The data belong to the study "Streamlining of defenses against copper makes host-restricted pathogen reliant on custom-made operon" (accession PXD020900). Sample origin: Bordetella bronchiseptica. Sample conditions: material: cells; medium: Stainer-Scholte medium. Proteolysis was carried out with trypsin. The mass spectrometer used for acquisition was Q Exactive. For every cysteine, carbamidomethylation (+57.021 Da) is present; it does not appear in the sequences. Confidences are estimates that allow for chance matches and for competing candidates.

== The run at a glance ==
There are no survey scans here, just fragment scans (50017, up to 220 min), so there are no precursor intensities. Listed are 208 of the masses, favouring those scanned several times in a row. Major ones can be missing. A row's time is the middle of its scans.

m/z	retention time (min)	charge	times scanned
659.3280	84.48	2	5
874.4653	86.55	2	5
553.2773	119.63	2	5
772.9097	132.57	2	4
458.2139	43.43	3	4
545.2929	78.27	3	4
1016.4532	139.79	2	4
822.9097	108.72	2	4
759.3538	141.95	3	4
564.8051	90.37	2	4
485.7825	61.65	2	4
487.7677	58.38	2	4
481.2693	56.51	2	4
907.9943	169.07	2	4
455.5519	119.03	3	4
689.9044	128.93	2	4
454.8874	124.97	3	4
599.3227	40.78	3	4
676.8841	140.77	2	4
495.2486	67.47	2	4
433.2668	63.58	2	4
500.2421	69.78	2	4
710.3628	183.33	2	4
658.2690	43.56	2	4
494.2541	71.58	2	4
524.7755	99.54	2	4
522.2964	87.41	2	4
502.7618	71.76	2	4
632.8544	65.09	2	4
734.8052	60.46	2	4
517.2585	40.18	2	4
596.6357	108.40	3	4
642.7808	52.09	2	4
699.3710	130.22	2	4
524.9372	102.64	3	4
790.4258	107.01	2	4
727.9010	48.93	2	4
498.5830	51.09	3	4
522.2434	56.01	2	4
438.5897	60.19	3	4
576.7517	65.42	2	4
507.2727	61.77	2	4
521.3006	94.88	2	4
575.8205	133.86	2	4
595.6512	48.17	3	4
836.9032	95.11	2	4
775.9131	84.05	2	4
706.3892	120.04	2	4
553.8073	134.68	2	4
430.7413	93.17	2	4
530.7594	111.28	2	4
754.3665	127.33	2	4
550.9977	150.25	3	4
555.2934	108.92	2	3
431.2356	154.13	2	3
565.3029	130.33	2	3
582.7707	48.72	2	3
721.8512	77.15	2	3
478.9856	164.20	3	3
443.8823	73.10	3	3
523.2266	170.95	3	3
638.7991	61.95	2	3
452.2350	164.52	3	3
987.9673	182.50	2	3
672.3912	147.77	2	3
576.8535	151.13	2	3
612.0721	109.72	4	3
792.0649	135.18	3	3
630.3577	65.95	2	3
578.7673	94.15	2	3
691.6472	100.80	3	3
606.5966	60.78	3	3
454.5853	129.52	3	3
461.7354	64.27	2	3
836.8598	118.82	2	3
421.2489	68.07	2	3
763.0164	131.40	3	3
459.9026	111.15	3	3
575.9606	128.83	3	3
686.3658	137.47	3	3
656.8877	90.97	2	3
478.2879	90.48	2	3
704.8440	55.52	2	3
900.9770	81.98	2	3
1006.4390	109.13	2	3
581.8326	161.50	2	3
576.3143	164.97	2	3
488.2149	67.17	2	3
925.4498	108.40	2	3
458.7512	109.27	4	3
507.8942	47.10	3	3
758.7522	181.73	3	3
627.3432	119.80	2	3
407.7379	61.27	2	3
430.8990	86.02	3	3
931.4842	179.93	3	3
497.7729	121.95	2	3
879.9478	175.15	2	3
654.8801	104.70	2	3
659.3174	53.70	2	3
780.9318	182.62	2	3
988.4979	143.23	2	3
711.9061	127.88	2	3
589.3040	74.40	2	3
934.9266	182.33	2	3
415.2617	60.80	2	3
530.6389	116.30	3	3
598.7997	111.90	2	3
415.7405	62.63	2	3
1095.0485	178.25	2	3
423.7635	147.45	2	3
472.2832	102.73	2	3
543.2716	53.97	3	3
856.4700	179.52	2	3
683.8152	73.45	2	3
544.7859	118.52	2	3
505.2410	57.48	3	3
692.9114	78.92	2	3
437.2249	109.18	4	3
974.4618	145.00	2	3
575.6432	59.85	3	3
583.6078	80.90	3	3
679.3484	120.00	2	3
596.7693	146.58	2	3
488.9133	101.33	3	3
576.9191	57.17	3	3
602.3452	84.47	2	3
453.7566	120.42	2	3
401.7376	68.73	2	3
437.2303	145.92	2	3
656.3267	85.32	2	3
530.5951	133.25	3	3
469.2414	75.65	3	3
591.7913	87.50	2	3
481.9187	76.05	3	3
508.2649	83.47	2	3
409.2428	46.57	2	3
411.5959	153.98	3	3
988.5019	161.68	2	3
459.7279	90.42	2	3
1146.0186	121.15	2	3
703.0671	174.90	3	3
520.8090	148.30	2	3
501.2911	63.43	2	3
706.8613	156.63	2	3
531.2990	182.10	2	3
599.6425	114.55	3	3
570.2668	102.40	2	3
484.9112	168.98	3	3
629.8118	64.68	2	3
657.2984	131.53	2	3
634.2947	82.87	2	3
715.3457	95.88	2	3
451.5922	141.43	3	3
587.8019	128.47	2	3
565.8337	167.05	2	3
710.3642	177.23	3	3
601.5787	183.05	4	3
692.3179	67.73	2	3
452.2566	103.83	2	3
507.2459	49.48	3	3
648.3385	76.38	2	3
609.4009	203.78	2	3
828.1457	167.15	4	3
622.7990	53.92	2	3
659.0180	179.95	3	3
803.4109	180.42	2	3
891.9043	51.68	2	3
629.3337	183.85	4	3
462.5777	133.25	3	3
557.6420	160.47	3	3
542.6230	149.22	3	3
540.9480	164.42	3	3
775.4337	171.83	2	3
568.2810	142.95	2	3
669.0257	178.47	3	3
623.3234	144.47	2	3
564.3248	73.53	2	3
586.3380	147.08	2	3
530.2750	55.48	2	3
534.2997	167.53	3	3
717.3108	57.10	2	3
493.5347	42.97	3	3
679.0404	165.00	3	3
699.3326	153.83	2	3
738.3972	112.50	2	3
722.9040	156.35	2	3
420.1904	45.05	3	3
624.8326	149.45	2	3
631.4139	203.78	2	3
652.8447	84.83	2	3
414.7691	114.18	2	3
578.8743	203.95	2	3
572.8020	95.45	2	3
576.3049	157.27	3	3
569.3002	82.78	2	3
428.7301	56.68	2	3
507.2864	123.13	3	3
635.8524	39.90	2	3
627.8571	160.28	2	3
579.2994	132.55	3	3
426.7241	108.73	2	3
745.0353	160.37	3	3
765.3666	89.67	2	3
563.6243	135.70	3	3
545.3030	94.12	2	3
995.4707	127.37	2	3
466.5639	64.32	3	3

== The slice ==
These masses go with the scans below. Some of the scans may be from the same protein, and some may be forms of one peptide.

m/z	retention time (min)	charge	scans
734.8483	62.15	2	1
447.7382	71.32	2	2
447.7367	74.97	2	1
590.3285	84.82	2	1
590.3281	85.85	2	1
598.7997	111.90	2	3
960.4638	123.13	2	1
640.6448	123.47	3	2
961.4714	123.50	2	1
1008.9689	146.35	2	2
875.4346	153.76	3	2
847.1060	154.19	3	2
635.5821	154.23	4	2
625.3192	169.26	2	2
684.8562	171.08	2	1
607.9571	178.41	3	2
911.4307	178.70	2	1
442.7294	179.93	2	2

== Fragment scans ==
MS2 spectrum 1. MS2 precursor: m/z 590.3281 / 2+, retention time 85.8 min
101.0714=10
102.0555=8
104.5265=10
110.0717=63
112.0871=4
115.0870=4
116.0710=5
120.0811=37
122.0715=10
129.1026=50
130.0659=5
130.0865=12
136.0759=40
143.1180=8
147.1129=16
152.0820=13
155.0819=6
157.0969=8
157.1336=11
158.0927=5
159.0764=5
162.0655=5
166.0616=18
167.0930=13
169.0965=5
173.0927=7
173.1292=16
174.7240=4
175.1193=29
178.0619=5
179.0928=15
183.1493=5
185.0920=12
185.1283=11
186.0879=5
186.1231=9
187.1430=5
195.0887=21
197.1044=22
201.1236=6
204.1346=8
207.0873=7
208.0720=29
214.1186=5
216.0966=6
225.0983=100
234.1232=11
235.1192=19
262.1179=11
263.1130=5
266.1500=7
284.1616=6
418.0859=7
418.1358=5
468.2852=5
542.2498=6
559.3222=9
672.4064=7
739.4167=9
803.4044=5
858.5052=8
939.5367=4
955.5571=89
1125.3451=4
ID: SHPSVIALAER, 0.99
Source protein: Aminotransferase, class III (L490_1664, A0ABR4RCC0)
Fragment matches: y1 175.1193, y5 559.3222, y6 672.4064, y8 858.5052, y9 955.5571, b2 225.0983, y1-NH3 158.0927, b2-H2O 207.0873, a2 197.1044, PSV-H2O internal 266.1500, PSV internal 284.1616, PSVIA internal 468.2852, Imm-E 102.0555, Imm-H 110.0717, Imm-R-NH3 112.0871

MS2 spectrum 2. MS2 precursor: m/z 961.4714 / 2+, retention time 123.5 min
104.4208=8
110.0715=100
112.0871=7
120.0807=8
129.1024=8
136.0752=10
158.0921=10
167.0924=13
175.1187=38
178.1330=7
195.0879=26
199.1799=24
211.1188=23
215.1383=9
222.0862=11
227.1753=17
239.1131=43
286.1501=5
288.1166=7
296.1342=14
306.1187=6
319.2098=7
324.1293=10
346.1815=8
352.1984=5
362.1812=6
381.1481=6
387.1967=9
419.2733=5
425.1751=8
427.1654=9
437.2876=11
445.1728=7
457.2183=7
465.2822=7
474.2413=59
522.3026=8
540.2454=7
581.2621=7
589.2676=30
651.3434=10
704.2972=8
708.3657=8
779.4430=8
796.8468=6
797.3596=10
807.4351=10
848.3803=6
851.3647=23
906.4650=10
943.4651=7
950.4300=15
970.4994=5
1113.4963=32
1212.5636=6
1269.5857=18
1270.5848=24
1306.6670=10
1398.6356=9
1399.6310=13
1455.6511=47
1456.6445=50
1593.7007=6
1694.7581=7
ID: IITHGEGVYVFDDQGNR with an M+2 precursor, 0.99
Source protein: Aminotransferase, class III (L490_1664, A0ABR4RCC0)
Fragment matches: y1 175.1187, y3 346.1815, y4 474.2413, y5 589.2676, y6 704.2972, y7 851.3647, y8 950.4300, y9 1113.4963, y10 1212.5636, y11 1269.5857, y12 1398.6356, y13 1455.6511, b2 227.1753, b4 465.2822, b5 522.3026, b6 651.3434, b7 708.3657, b8 807.4351, b9 970.4994, y1-NH3 158.0921, y4-NH3 457.2183, a2 199.1799, a4 437.2876, a8 779.4430, HG-CO internal 167.0924, HG internal 195.0879, TH-CO internal 211.1188, IT internal 215.1383, TH internal 239.1131, THG internal 296.1342, HGE-H2O internal 306.1187, HGE internal 324.1293, ITH internal 352.1984, HGEG internal 381.1481, THGE internal 425.1751, Imm-H 110.0715, Imm-R-NH3 112.0871, Imm-F 120.0807, Imm-Y 136.0752, y11 isotope 1270.5848, y12 isotope 1399.6310, y13 isotope 1456.6445

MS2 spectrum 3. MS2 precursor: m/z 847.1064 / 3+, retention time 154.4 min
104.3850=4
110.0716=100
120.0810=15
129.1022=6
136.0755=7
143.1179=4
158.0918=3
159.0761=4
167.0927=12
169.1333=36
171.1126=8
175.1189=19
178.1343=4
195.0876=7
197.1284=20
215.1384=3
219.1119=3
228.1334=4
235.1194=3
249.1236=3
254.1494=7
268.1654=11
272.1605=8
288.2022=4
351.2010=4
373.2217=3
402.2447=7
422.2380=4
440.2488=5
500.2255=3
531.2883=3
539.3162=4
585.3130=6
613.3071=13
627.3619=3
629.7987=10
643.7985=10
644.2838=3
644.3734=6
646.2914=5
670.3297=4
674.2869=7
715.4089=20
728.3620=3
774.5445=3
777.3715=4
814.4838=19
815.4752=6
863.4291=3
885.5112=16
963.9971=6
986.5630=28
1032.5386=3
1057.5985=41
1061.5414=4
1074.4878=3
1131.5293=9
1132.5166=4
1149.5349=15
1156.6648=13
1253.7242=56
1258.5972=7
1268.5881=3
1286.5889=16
ID: LGTFGHGYTASGHPVATAVALENLR, 0.99
Source protein: Aminotransferase, class III (L490_1664, A0ABR4RCC0)
Fragment matches: y1 175.1189, y2 288.2022, y3 402.2447, y4 531.2883, y5 644.3734, y6 715.4089, y7 814.4838, y8 885.5112, y9 986.5630, y10 1057.5985, y11 1156.6648, y12 1253.7242, y12++ 627.3619, y19++ 963.9971, y20++ 1032.5386, b2 171.1126, b3 272.1605, b6 613.3071, b7 670.3297, b12 1149.5349, b13 1286.5889, b13++ 643.7985, b16++ 777.3715, b18++ 863.4291, y1-NH3 158.0918, b3-H2O 254.1494, b11-H2O 1074.4878, b12-H2O 1131.5293, b13-H2O 1268.5881, a2 143.1179, a6 585.3130, a13 1258.5972, GT internal 159.0761, GH-CO internal 167.0927, PV-CO internal 169.1333, GH internal 195.0876, PV internal 197.1284, NL internal 228.1334, HP internal 235.1194, TF internal 249.1236, PVA internal 268.1654, PVATA internal 440.2488, PVATAV internal 539.3162, Imm-H 110.0716, Imm-F 120.0810, Imm-Y 136.0755

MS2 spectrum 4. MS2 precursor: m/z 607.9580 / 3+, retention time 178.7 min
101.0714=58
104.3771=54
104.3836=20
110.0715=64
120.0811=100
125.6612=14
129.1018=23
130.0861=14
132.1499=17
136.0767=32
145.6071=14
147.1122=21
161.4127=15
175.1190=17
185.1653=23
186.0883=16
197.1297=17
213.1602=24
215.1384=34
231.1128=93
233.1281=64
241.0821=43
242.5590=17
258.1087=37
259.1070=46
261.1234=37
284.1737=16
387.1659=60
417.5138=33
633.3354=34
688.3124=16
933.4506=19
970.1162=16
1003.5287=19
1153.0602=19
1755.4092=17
ID: [-17.0265]-QFQELPYYHTFTHK, 0.90
Source protein: Aminotransferase, class III (L490_1664, A0ABR4RCC0)
Fragment matches: y1 147.1122, y2 284.1737, y5 633.3354, y7 933.4506, b2 259.1070, b3 387.1659, y1-H2O 129.1018, y1-NH3 130.0861, a2 231.1128, PY-CO internal 233.1281, QE internal 258.1087, PY internal 261.1234, Imm-Q 101.0714, Imm-H 110.0715, Imm-F 120.0811, Imm-Y 136.0767

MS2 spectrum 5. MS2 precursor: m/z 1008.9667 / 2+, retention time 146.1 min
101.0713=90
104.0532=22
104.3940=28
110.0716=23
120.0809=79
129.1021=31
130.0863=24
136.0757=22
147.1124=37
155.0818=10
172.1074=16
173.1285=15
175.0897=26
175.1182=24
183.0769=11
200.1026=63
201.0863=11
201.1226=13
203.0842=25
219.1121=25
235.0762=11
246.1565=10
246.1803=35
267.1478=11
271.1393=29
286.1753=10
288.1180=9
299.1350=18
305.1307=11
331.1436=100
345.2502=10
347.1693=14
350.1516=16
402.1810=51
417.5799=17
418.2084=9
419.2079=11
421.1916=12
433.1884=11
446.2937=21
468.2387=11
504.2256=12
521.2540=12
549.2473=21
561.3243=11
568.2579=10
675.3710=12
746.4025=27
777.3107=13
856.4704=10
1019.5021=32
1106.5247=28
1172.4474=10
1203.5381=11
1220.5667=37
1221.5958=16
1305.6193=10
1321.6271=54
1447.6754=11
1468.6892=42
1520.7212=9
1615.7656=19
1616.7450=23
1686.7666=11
ID: MAQAFFTNSGSEANDTVVK, 0.99
Source protein: Aminotransferase, class III (L490_1664, A0ABR4RCC0)
Fragment matches: y1 147.1124, y2 246.1803, y3 345.2502, y4 446.2937, y5 561.3243, y6 675.3710, y7 746.4025, y10 1019.5021, y11 1106.5247, y12 1220.5667, y13 1321.6271, y14 1468.6892, y15 1615.7656, y16 1686.7666, b2 203.0842, b3 331.1436, b4 402.1810, b5 549.2473, y1-H2O 129.1021, y1-NH3 130.0863, y12-NH3 1203.5381, a2 175.0897, a5 521.2540, AQ-CO internal 172.1074, TV-CO internal 173.1285, EA-H2O internal 183.0769, AQ internal 200.1026, EA internal 201.0863, TV internal 201.1226, AF internal 219.1121, AQA internal 271.1393, SEA internal 288.1180, QAF internal 347.1693, AQAF internal 418.2084, Imm-Q 101.0713, Imm-M 104.0532, Imm-F 120.0809

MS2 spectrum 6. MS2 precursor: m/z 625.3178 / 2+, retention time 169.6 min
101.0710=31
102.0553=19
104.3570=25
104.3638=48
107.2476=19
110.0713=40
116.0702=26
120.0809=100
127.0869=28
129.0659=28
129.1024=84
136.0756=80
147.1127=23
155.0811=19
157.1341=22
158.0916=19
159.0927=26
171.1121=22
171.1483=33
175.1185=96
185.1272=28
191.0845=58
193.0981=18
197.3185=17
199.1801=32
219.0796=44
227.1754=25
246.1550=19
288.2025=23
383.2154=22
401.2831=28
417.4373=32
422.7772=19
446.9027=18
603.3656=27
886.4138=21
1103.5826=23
ID: M[+15.9949]AGELEAMILR, 0.99
Source protein: Aminotransferase, class III (L490_1664, A0ABR4RCC0)
Fragment matches: y1 175.1185, y2 288.2025, y3 401.2831, y5 603.3656, b2 219.0796, y1-NH3 158.0916, b2-CH4SO 155.0811, a2 191.0845, Imm-E 102.0553

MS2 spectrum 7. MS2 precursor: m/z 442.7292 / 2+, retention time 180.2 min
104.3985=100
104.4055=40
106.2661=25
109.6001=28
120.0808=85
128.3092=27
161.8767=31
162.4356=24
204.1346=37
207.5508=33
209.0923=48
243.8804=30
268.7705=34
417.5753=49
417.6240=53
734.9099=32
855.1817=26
ID: [-17.0265]-QPFDPLGK, 0.90
Source protein: Aminotransferase, class III (L490_1664, A0ABR4RCC0)
Fragment matches: y2 204.1346, b2 209.0923, Imm-F 120.0808

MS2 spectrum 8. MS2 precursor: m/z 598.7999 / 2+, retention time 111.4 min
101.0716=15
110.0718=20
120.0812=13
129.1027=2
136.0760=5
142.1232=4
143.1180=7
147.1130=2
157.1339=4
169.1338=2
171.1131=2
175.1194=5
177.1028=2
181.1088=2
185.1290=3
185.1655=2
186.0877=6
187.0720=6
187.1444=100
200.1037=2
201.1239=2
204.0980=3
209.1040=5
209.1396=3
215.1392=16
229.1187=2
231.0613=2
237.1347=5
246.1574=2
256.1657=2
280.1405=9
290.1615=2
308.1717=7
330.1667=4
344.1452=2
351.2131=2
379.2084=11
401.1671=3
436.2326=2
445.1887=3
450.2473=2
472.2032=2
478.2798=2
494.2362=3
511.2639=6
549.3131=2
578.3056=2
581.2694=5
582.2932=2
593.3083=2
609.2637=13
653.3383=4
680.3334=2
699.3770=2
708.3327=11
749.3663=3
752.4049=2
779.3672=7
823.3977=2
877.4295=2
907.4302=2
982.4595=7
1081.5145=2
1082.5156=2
ID: TLDDVAAHVAQG, 0.99
Source protein: Aminotransferase, class III (L490_1664, A0ABR4RCC0)
Fragment matches: y2 204.0980, y5 511.2639, y6 582.2932, y7 653.3383, y8 752.4049, y10 982.4595, b2 215.1392, b3 330.1667, b4 445.1887, b8 823.3977, y2-H2O 186.0877, y2-NH3 187.0720, y5-NH3 494.2362, a2 187.1444, VA-CO internal 143.1180, VA internal 171.1131, AH-CO internal 181.1088, AQ internal 200.1037, LD-CO internal 201.1239, AH internal 209.1040, HV-CO internal 209.1396, LD internal 229.1187, DD internal 231.0613, HV internal 237.1347, AAH internal 280.1405, AHV internal 308.1717, LDD internal 344.1452, VAAH internal 379.2084, DDVA internal 401.1671, HVAQ internal 436.2326, Imm-Q 101.0716, Imm-H 110.0718

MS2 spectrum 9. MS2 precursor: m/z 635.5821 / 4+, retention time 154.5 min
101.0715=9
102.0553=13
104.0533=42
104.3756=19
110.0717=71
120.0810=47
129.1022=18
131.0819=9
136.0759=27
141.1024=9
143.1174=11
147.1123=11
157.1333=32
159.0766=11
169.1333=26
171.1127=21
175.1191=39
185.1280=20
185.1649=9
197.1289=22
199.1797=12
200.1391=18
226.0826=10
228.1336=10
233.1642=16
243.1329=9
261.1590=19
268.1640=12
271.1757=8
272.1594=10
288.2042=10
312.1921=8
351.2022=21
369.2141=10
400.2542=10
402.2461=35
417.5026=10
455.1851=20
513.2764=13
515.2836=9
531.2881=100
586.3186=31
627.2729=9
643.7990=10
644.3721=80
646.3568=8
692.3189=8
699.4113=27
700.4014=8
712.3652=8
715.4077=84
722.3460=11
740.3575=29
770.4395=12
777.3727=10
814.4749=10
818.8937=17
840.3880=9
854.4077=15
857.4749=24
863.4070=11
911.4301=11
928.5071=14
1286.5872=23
The same neutral mass as scan 3, at another charge and at about the same time. The peaks in common include that scan's b16++, y1, y2, y3, y4, y5, y6 and y7.
ID: LGTFGHGYTASGHPVATAVALENLR, 0.99
Source protein: Aminotransferase, class III (L490_1664, A0ABR4RCC0)
Fragment matches: y1 175.1191, y2 288.2042, y3 402.2461, y4 531.2881, y5 644.3721, y6 715.4077, y7 814.4749, b2 171.1127, b3 272.1594, b13 1286.5872, b13++ 643.7990, b14++ 692.3189, b16++ 777.3727, b18++ 863.4070, y2-NH3 271.1757, y4-H2O 513.2764, b17-H2O++ 818.8937, b18-H2O++ 854.4077, a2 143.1174, GT-CO internal 131.0819, AL-CO internal 157.1333, GT internal 159.0766, PV-CO internal 169.1333, AL internal 185.1280, PV internal 197.1289, NL-CO internal 200.1391, NL internal 228.1336, LE internal 243.1329, PVA internal 268.1640, PVAT internal 369.2141, Imm-E 102.0553, Imm-H 110.0717, Imm-F 120.0810, Imm-Y 136.0759

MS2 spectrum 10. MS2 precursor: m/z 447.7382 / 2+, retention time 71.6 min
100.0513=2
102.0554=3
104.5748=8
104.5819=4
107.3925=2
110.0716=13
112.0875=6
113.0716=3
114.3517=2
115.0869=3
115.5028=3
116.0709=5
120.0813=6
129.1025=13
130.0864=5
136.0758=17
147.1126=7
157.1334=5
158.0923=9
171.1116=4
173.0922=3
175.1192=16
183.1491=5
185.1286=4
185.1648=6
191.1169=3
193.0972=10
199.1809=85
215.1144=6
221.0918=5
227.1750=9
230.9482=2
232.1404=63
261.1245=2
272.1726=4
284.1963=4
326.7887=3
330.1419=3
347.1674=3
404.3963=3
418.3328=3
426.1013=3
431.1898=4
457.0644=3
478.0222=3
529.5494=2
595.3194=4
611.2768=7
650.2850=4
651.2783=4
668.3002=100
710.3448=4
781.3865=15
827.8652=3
ID: LIGYTDGR, 0.99
Source protein: Aminotransferase, class III (L490_1664, A0ABR4RCC0)
Fragment matches: y1 175.1192, y2 232.1404, y3 347.1674, y5 611.2768, y6 668.3002, y7 781.3865, b2 227.1750, b3 284.1963, y1-NH3 158.0923, y2-NH3 215.1144, y3-NH3 330.1419, y4-NH3 431.1898, y6-H2O 650.2850, y6-NH3 651.2783, a2 199.1809, IG internal 171.1116, GY-CO internal 193.0972, GY internal 221.0918, Imm-R-NH3 112.0875, Imm-Y 136.0758

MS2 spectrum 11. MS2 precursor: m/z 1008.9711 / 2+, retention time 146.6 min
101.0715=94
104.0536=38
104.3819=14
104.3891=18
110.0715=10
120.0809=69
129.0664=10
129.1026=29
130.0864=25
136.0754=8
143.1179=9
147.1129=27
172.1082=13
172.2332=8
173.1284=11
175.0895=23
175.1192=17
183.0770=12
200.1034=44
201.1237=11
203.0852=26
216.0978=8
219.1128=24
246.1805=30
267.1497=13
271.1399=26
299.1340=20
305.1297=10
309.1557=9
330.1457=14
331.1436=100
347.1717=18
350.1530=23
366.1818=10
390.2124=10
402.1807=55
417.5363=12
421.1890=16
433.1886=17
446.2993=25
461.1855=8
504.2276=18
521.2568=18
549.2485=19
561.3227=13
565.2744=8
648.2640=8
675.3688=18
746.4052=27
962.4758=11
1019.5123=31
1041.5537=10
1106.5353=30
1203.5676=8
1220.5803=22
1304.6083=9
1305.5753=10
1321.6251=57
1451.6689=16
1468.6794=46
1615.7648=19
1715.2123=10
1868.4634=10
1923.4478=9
The same precursor as scan 5. The peaks in common include scan 5's y6, y7, y10, y11, y12, y13, y14 and y15.
ID: MAQAFFTNSGSEANDTVVK, 0.99
Source protein: Aminotransferase, class III (L490_1664, A0ABR4RCC0)
Fragment matches: y1 147.1129, y2 246.1805, y4 446.2993, y5 561.3227, y6 675.3688, y7 746.4052, y9 962.4758, y10 1019.5123, y11 1106.5353, y12 1220.5803, y13 1321.6251, y14 1468.6794, y15 1615.7648, b2 203.0852, b3 331.1436, b4 402.1807, b5 549.2485, y1-H2O 129.1026, y1-NH3 130.0864, y13-NH3 1304.6083, y14-NH3 1451.6689, a2 175.0895, a5 521.2568, AQ-CO internal 172.1082, TV-CO internal 173.1284, AQ internal 200.1034, TV internal 201.1237, TN internal 216.0978, AF internal 219.1128, AQA internal 271.1399, QAF internal 347.1717, AFF internal 366.1818, Imm-Q 101.0715, Imm-M 104.0536, Imm-F 120.0809

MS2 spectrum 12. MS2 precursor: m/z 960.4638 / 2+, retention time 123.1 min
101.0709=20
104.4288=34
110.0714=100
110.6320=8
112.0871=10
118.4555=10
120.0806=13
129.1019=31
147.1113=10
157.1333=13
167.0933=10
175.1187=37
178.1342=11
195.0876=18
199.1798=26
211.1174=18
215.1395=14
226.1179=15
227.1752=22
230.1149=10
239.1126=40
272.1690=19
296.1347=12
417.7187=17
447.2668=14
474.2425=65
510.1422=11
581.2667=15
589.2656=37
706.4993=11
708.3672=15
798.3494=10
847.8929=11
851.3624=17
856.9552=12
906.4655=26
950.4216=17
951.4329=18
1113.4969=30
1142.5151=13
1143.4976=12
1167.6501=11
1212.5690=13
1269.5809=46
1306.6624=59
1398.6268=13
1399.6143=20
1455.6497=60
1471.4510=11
ID: IITHGEGVYVFDDQGNR, 0.99
Source protein: Aminotransferase, class III (L490_1664, A0ABR4RCC0)
Fragment matches: y1 175.1187, y4 474.2425, y5 589.2656, y7 851.3624, y8 950.4216, y9 1113.4969, y10 1212.5690, y11 1269.5809, y12 1398.6268, y13 1455.6497, b2 227.1752, b7 708.3672, b4-H2O 447.2668, a2 199.1798, HG-CO internal 167.0933, HG internal 195.0876, TH-CO internal 211.1174, IT internal 215.1395, TH internal 239.1126, THG internal 296.1347, Imm-Q 101.0709, Imm-H 110.0714, Imm-R-NH3 112.0871, Imm-F 120.0806, y8 isotope 951.4329

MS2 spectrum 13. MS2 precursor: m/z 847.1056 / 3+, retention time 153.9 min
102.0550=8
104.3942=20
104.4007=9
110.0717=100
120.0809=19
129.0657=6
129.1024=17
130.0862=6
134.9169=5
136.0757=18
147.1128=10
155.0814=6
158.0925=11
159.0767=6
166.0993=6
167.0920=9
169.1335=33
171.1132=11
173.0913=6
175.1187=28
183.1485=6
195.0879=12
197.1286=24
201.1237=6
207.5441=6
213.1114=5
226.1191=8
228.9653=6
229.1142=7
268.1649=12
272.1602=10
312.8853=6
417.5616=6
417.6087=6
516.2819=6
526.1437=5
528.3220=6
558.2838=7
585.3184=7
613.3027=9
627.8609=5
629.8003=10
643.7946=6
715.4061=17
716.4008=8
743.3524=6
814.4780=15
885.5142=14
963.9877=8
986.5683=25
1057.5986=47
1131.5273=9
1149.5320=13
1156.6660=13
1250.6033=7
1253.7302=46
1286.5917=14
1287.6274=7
Same precursor as scan 3. Recurring here: that scan's y1, y6, y7, y8, y9, y10, y11 and y12.
ID: LGTFGHGYTASGHPVATAVALENLR, 0.99
Source protein: Aminotransferase, class III (L490_1664, A0ABR4RCC0)
Fragment matches: y1 175.1187, y6 715.4061, y7 814.4780, y8 885.5142, y9 986.5683, y10 1057.5986, y11 1156.6660, y12 1253.7302, b2 171.1132, b3 272.1602, b6 613.3027, b12 1149.5320, b13 1286.5917, b13++ 643.7946, y1-NH3 158.0925, b12-H2O 1131.5273, TA-H2O internal 155.0814, GT internal 159.0767, GH-CO internal 167.0920, PV-CO internal 169.1335, TA internal 173.0913, GH internal 195.0879, PV internal 197.1286, PVA internal 268.1649, Imm-E 102.0550, Imm-H 110.0717, Imm-F 120.0809, Imm-Y 136.0757

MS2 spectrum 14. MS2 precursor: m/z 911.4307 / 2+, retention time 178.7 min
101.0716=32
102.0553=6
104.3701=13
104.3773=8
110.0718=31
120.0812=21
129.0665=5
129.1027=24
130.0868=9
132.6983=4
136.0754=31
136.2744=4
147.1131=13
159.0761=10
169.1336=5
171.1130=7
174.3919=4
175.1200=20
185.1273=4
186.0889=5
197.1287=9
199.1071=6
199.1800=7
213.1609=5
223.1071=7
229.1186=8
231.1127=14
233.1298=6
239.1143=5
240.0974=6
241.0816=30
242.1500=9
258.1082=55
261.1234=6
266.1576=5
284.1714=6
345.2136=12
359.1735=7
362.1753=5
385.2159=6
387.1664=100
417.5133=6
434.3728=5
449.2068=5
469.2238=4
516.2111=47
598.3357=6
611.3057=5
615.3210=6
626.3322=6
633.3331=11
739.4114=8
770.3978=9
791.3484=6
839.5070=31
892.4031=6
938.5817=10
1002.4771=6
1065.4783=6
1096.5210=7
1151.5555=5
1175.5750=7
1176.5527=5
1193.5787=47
Same neutral mass as scan 4, in a different charge state and at about the same time. Recurring here: that scan's b3, y1, y2 and y5.
ID: [-17.0265]-QFQELPYYHTFTHK, 0.99
Source protein: Aminotransferase, class III (L490_1664, A0ABR4RCC0)
Fragment matches: y1 147.1131, y2 284.1714, y3 385.2159, y5 633.3331, y6 770.3978, y8 1096.5210, y9 1193.5787, b3 387.1664, b4 516.2111, y1-H2O 129.1027, y1-NH3 130.0868, y5-H2O 615.3210, y9-H2O 1175.5750, y9-NH3 1176.5527, a2 231.1127, a3 359.1735, PY-CO internal 233.1298, HT internal 239.1143, QE-H2O internal 240.0974, QE internal 258.1082, PY internal 261.1234, Imm-Q 101.0716, Imm-E 102.0553, Imm-H 110.0718, Imm-F 120.0812, Imm-Y 136.0754

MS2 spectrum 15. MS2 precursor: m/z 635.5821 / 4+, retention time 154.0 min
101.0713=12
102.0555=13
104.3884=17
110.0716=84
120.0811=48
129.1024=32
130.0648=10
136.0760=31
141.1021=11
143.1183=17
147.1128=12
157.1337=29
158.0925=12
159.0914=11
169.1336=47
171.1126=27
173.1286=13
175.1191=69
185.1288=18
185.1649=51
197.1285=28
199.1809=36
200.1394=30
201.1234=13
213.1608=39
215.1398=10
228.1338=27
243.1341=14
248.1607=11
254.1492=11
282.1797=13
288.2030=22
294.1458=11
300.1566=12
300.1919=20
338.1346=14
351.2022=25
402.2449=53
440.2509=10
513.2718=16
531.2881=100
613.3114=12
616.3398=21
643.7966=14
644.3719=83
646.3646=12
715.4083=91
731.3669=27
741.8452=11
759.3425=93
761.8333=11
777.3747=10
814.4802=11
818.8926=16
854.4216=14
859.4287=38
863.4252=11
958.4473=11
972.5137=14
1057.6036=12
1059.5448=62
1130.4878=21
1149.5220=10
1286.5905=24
The same precursor as scan 9. Shared peaks include scan 9's b18++, y1, y2, y3, y4, y5, y6 and y7.
ID: LGTFGHGYTASGHPVATAVALENLR, 0.99
Source protein: Aminotransferase, class III (L490_1664, A0ABR4RCC0)
Fragment matches: y1 175.1191, y2 288.2030, y3 402.2449, y4 531.2881, y5 644.3719, y6 715.4083, y7 814.4802, y10 1057.6036, b2 171.1126, b6 613.3114, b12 1149.5220, b13 1286.5905, b13++ 643.7966, b16++ 777.3747, b18++ 863.4252, y1-NH3 158.0925, y4-H2O 513.2718, b3-H2O 254.1492, b17-H2O++ 818.8926, b18-H2O++ 854.4216, a2 143.1183, AL-CO internal 157.1337, PV-CO internal 169.1336, AL internal 185.1288, PV internal 197.1285, NL-CO internal 200.1394, LE-CO internal 215.1398, NL internal 228.1338, LE internal 243.1341, PVATA internal 440.2509, Imm-E 102.0555, Imm-H 110.0716, Imm-F 120.0811, Imm-Y 136.0760

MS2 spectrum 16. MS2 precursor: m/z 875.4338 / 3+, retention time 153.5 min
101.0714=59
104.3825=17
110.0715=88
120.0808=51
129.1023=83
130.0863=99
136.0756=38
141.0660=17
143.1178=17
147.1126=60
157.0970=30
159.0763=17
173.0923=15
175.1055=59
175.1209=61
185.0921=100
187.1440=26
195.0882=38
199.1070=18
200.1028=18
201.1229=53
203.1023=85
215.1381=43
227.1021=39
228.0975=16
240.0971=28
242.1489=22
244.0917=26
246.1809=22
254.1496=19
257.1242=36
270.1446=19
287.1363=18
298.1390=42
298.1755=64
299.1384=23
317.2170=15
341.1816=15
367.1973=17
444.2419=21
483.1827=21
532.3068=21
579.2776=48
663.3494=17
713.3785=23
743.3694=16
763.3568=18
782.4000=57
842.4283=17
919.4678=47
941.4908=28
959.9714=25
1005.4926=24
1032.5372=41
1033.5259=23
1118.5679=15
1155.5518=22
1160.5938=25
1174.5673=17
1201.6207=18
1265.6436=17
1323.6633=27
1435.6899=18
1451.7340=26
ID: TTLSSAQQQDIQYQLHSYTNAVK, 0.99
Source protein: Aminotransferase, class III (L490_1664, A0ABR4RCC0)
Fragment matches: y1 147.1126, y2 246.1809, y3 317.2170, y5 532.3068, y7 782.4000, y8 919.4678, y9 1032.5372, y10 1160.5938, y11 1323.6633, y12 1451.7340, b2 203.1023, y1-H2O 129.1023, y1-NH3 130.0863, y16-NH3++ 959.9714, b2-H2O 185.0921, b3-H2O 298.1755, b11-H2O 1155.5518, a2 175.1055, SA-H2O internal 141.0660, SA internal 159.0763, TL-CO internal 187.1440, AQ internal 200.1028, LS internal 201.1229, TL internal 215.1381, IQ internal 242.1489, QD internal 244.0917, QQ internal 257.1242, SAQ internal 287.1363, Imm-Q 101.0714, Imm-H 110.0715, Imm-Y 136.0756

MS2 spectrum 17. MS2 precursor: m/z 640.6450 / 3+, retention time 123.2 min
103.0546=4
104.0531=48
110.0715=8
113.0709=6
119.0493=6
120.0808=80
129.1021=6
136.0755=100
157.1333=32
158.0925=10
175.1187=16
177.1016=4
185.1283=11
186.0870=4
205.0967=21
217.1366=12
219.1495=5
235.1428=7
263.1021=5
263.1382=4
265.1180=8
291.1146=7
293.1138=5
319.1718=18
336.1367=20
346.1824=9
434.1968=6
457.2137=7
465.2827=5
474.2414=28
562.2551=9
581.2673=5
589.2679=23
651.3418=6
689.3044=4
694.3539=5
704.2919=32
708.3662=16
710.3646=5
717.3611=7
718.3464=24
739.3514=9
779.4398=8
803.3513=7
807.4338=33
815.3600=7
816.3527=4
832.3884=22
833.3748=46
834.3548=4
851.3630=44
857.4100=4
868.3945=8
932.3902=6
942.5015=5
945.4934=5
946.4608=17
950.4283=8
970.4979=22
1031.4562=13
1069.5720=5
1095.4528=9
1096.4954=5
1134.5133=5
The same neutral mass as scan 12, in a different charge state and at about the same time. The peaks in common include that scan's b7, y1, y4, y5, y7 and y8.
ID: IITHGEGVYVFDDQGNR, 0.99
Source protein: Aminotransferase, class III (L490_1664, A0ABR4RCC0)
Fragment matches: y1 175.1187, y3 346.1824, y4 474.2414, y5 589.2679, y6 704.2919, y7 851.3630, y8 950.4283, b4 465.2827, b6 651.3418, b7 708.3662, b8 807.4338, b9 970.4979, b10 1069.5720, y1-NH3 158.0925, y4-NH3 457.2137, a8 779.4398, a9 942.5015, QG internal 186.0870, VY-CO internal 235.1428, FD internal 263.1021, VY internal 263.1382, Imm-H 110.0715, Imm-F 120.0808, Imm-Y 136.0755

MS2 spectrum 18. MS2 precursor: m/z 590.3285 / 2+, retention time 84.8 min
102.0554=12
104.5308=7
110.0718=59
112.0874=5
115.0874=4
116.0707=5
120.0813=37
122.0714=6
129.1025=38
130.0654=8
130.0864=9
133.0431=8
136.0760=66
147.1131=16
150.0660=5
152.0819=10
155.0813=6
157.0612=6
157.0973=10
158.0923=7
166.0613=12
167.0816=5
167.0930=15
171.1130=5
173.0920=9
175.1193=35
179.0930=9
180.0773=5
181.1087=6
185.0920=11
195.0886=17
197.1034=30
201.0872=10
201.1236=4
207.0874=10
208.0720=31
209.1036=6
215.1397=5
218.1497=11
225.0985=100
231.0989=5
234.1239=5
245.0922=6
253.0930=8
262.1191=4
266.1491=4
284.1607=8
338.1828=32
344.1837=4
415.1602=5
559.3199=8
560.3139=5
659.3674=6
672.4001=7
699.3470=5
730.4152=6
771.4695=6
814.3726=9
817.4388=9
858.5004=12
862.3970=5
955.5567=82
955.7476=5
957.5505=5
Same precursor as scan 1. Recurring here: scan 1's b2, y1, y5, y6, y8 and y9.
ID: SHPSVIALAER, 0.99
Source protein: Aminotransferase, class III (L490_1664, A0ABR4RCC0)
Fragment matches: y1 175.1193, y5 559.3199, y6 672.4001, y7 771.4695, y8 858.5004, y9 955.5567, b2 225.0985, y1-NH3 158.0923, b2-H2O 207.0874, a2 197.1034, PSV-H2O internal 266.1491, PSV internal 284.1607, Imm-E 102.0554, Imm-H 110.0718, Imm-R-NH3 112.0874

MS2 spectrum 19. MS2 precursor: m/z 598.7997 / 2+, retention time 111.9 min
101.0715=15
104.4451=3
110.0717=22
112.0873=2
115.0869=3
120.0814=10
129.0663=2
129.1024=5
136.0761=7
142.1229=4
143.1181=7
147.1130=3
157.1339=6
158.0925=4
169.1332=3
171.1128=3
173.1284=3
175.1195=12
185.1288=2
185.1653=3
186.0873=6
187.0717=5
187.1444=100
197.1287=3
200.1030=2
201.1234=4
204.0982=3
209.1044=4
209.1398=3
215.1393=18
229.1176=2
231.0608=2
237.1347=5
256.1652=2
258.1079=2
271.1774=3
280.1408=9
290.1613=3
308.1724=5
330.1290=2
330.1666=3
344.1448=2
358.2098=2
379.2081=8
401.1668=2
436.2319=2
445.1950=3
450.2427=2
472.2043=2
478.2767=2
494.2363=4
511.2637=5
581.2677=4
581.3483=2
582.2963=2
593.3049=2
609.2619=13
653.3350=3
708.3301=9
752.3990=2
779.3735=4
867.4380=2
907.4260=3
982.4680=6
Same precursor as scan 8. Shared peaks include that scan's b3, b4, y2, y5, y6, y7, y8 and y10.
ID: TLDDVAAHVAQG, 0.99
Source protein: Aminotransferase, class III (L490_1664, A0ABR4RCC0)
Fragment matches: y2 204.0982, y5 511.2637, y6 582.2963, y7 653.3350, y8 752.3990, y9 867.4380, y10 982.4680, b2 215.1393, b3 330.1666, b4 445.1950, y2-H2O 186.0873, y2-NH3 187.0717, y3-NH3 258.1079, y5-NH3 494.2363, b2-H2O 197.1287, a2 187.1444, VA-CO internal 143.1181, VA internal 171.1128, AQ internal 200.1030, LD-CO internal 201.1234, AH internal 209.1044, HV-CO internal 209.1398, LD internal 229.1176, DD internal 231.0608, HV internal 237.1347, AAH internal 280.1408, AHV internal 308.1724, DDV internal 330.1290, LDD internal 344.1448, VAAH internal 379.2081, DDVA internal 401.1668, HVAQ internal 436.2319, Imm-Q 101.0715, Imm-H 110.0717

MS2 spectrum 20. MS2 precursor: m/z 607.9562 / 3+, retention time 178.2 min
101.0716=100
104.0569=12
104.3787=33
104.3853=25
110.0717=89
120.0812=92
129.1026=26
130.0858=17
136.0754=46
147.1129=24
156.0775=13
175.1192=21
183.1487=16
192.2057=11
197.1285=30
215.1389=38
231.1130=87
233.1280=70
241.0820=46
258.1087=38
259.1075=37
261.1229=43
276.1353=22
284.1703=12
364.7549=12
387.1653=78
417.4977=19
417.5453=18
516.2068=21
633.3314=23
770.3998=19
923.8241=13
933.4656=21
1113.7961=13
The same neutral mass as scan 14, at another charge. Shared peaks include scan 14's b3, b4, y1, y2, y5 and y6.
ID: [-17.0265]-QFQELPYYHTFTHK, 0.99
Source protein: Aminotransferase, class III (L490_1664, A0ABR4RCC0)
Fragment matches: y1 147.1129, y2 284.1703, y5 633.3314, y6 770.3998, y7 933.4656, b2 259.1075, b3 387.1653, b4 516.2068, y1-H2O 129.1026, y1-NH3 130.0858, a2 231.1130, PY-CO internal 233.1280, QE internal 258.1087, PY internal 261.1229, FQ internal 276.1353, Imm-Q 101.0716, Imm-H 110.0717, Imm-F 120.0812, Imm-Y 136.0754

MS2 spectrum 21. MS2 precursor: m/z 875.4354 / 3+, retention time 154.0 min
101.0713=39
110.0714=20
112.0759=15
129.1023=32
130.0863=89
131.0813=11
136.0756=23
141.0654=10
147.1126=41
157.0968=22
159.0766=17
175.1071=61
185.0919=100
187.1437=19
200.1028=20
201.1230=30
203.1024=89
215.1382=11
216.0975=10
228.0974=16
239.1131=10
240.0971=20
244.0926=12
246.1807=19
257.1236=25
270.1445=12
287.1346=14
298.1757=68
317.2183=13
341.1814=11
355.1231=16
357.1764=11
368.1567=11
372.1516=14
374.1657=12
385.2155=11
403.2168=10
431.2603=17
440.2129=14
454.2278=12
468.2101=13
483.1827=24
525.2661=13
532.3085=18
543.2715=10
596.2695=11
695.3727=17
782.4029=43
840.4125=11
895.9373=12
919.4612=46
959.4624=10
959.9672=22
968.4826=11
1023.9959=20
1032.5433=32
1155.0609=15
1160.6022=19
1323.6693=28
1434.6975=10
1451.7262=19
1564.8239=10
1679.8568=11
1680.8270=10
The same precursor as scan 16. The peaks in common include that scan's y3, y5, y7, y8, y9, y10, y11 and y12.
ID: TTLSSAQQQDIQYQLHSYTNAVK, 0.99
Source protein: Aminotransferase, class III (L490_1664, A0ABR4RCC0)
Fragment matches: y1 147.1126, y2 246.1807, y3 317.2183, y4 431.2603, y5 532.3085, y6 695.3727, y7 782.4029, y8 919.4612, y9 1032.5433, y10 1160.6022, y11 1323.6693, y12 1451.7262, y13 1564.8239, y16++ 968.4826, y20++ 1155.0609, b2 203.1024, b4 403.2168, y1-H2O 129.1023, y1-NH3 130.0863, y12-NH3 1434.6975, y15-NH3++ 895.9373, y16-NH3++ 959.9672, y17-NH3++ 1023.9959, b2-H2O 185.0919, b3-H2O 298.1757, b6-H2O 543.2715, a2 175.1071, SA-CO internal 131.0813, SA-H2O internal 141.0654, SA internal 159.0766, TL-CO internal 187.1437, AQ internal 200.1028, LS internal 201.1230, TL internal 215.1382, TN internal 216.0975, QD internal 244.0926, QQ internal 257.1236, SAQ internal 287.1346, QDI internal 357.1764, QQD internal 372.1516, SSAQ internal 374.1657, Imm-Q 101.0713, Imm-H 110.0714, Imm-Y 136.0756

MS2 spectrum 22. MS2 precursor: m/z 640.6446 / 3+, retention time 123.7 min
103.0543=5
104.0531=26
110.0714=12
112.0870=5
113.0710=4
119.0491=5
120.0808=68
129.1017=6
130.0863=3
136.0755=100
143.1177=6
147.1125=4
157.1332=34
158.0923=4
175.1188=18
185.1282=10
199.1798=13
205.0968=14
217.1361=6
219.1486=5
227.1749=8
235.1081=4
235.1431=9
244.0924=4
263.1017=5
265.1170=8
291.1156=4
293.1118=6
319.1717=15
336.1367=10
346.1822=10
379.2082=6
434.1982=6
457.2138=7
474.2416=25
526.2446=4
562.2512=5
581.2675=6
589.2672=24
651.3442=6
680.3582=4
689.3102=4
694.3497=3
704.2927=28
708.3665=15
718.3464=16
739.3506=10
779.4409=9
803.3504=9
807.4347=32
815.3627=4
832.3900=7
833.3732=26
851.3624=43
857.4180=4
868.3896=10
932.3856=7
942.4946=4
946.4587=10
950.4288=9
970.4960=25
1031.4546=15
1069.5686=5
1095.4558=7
Same neutral mass as scan 12, in a different charge state. Shared peaks include scan 12's b2, b7, y1, y4, y5, y7 and y8.
ID: IITHGEGVYVFDDQGNR, 0.99
Source protein: Aminotransferase, class III (L490_1664, A0ABR4RCC0)
Fragment matches: y1 175.1188, y3 346.1822, y4 474.2416, y5 589.2672, y6 704.2927, y7 851.3624, y8 950.4288, b2 227.1749, b6 651.3442, b7 708.3665, b8 807.4347, b9 970.4960, b10 1069.5686, y1-NH3 158.0923, y4-NH3 457.2138, a2 199.1798, a8 779.4409, FD-CO internal 235.1081, DQ internal 244.0924, FD internal 263.1017, Imm-H 110.0714, Imm-R-NH3 112.0870, Imm-F 120.0808, Imm-Y 136.0755

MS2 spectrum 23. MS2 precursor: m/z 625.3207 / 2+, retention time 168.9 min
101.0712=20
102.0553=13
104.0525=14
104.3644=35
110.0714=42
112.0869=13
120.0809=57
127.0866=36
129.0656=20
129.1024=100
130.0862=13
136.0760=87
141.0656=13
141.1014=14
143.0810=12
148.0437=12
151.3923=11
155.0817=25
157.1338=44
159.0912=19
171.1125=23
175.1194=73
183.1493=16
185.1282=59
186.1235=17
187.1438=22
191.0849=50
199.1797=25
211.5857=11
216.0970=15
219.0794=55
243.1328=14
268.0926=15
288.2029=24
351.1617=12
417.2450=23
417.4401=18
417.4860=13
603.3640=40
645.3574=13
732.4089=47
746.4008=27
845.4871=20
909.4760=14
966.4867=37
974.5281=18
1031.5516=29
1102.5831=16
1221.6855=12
Same precursor as scan 6. Shared peaks include that scan's b2, y1, y2 and y5.
ID: M[+15.9949]AGELEAMILR, 0.99
Source protein: Aminotransferase, class III (L490_1664, A0ABR4RCC0)
Fragment matches: y1 175.1194, y2 288.2029, y5 603.3640, y6 732.4089, y7 845.4871, y8 974.5281, y9 1031.5516, y10 1102.5831, b2 219.0794, b2-CH4SO 155.0817, a2 191.0849, Imm-E 102.0553, Imm-M 104.0525, Imm-R-NH3 112.0869
Likely interfering peptide: LAVGYTLDELR, 2+, precursor 625.34. Ions: b2 185.1282, y3 417.2450, y5 645.3574, y6 746.4008, y8 966.4867

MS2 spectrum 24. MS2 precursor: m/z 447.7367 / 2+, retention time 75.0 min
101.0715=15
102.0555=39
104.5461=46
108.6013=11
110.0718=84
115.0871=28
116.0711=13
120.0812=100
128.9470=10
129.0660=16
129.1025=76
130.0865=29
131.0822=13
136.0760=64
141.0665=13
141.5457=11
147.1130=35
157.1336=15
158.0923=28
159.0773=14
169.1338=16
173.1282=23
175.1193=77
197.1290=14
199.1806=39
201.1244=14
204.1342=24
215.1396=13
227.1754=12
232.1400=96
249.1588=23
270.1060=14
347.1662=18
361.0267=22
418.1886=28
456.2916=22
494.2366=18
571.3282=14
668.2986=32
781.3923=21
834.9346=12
Same precursor as scan 10, but 3 min later. Shared peaks include that scan's b2, y1, y2, y3, y6 and y7.
ID: LIGYTDGR, 0.99
Source protein: Aminotransferase, class III (L490_1664, A0ABR4RCC0)
Fragment matches: y1 175.1193, y2 232.1400, y3 347.1662, y6 668.2986, y7 781.3923, b2 227.1754, y1-NH3 158.0923, a2 199.1806, Imm-Y 136.0760

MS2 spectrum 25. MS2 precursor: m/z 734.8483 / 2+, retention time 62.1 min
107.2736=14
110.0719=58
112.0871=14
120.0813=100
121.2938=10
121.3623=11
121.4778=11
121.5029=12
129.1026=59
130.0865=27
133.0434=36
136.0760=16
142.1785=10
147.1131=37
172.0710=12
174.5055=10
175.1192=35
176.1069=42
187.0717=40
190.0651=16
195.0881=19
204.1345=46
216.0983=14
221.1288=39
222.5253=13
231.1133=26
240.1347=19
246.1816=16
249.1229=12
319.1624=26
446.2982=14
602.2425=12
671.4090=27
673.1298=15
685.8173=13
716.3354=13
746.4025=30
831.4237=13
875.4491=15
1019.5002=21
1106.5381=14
Against scan 5, the neutral mass is about 548.24 Da lighter. Shared peaks include scan 5's y1, y2, y4, y7, y10 and y11.
ID: FTNSGSEANDTVVK, 0.99
Source protein: Aminotransferase, class III (L490_1664, A0ABR4RCC0)
Fragment matches: y1 147.1131, y2 246.1816, y4 446.2982, y7 746.4025, y8 875.4491, y10 1019.5002, y11 1106.5381, b2 249.1229, y1-H2O 129.1026, y1-NH3 130.0865, b2-H2O 231.1133, a2 221.1288, Imm-F 120.0813

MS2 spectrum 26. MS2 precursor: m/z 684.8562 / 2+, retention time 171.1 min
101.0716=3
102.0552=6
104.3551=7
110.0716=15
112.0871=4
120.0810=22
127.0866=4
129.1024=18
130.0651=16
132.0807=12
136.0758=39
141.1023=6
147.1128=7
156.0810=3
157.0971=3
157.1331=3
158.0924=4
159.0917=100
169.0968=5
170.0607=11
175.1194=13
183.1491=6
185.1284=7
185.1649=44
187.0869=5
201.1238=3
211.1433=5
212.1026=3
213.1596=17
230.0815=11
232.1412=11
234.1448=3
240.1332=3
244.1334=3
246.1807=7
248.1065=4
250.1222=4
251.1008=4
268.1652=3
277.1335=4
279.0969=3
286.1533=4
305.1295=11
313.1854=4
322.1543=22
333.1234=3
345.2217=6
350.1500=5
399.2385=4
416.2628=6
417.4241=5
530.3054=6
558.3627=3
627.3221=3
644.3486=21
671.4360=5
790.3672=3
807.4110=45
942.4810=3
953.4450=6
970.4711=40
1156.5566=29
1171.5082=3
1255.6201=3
ID: LVWYYNNALGR, 0.99
Source protein: Aminotransferase, class III (L490_1664, A0ABR4RCC0)
Fragment matches: y1 175.1194, y2 232.1412, y3 345.2217, y4 416.2628, y5 530.3054, y6 644.3486, y7 807.4110, y8 970.4711, y9 1156.5566, y10 1255.6201, b2 213.1596, b3 399.2385, b7 953.4450, y1-NH3 158.0924, y6-NH3 627.3221, a2 185.1649, AL-CO internal 157.1331, AL internal 185.1284, VW internal 286.1533, WY-CO internal 322.1543, WY internal 350.1500, Imm-R-NH3 112.0871, Imm-Y 136.0758, Imm-W 159.0917

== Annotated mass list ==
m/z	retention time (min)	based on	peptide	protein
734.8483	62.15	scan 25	FTNSGSEANDTVVK	Aminotransferase, class III (A0ABR4RCC0)
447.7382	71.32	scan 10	LIGYTDGR	Aminotransferase, class III (A0ABR4RCC0)
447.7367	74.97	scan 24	LIGYTDGR	Aminotransferase, class III (A0ABR4RCC0)
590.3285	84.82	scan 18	SHPSVIALAER	Aminotransferase, class III (A0ABR4RCC0)
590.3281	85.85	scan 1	SHPSVIALAER	Aminotransferase, class III (A0ABR4RCC0)
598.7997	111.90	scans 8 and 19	TLDDVAAHVAQG	Aminotransferase, class III (A0ABR4RCC0)
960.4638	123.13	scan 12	IITHGEGVYVFDDQGNR	Aminotransferase, class III (A0ABR4RCC0)
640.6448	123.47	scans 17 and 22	IITHGEGVYVFDDQGNR	Aminotransferase, class III (A0ABR4RCC0)
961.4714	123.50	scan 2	IITHGEGVYVFDDQGNR with an M+2 precursor	Aminotransferase, class III (A0ABR4RCC0)
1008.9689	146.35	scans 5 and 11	MAQAFFTNSGSEANDTVVK	Aminotransferase, class III (A0ABR4RCC0)
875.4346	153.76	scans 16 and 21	TTLSSAQQQDIQYQLHSYTNAVK	Aminotransferase, class III (A0ABR4RCC0)
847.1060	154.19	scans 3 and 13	LGTFGHGYTASGHPVATAVALENLR	Aminotransferase, class III (A0ABR4RCC0)
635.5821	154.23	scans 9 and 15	LGTFGHGYTASGHPVATAVALENLR	Aminotransferase, class III (A0ABR4RCC0)
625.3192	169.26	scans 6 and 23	M[+15.9949]AGELEAMILR	Aminotransferase, class III (A0ABR4RCC0)
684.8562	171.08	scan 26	LVWYYNNALGR	Aminotransferase, class III (A0ABR4RCC0)
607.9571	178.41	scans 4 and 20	[-17.0265]-QFQELPYYHTFTHK	Aminotransferase, class III (A0ABR4RCC0)
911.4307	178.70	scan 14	[-17.0265]-QFQELPYYHTFTHK	Aminotransferase, class III (A0ABR4RCC0)
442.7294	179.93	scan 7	[-17.0265]-QPFDPLGK	Aminotransferase, class III (A0ABR4RCC0)

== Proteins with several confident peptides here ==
- Scans 1, 2, 3, 4, 5, 6, 7, 8, 9, 10, 11, 12, 13, 14, 15, 16, 17, 18, 19, 20, 21, 22, 23, 24, 25 and 26: 12 peptides of Aminotransferase, class III (L490_1664, A0ABR4RCC0). These scans cover residues 2-24, 32-48, 75-137, 202-212, 315-339, 392-399 and 445-456 of its 456 residues.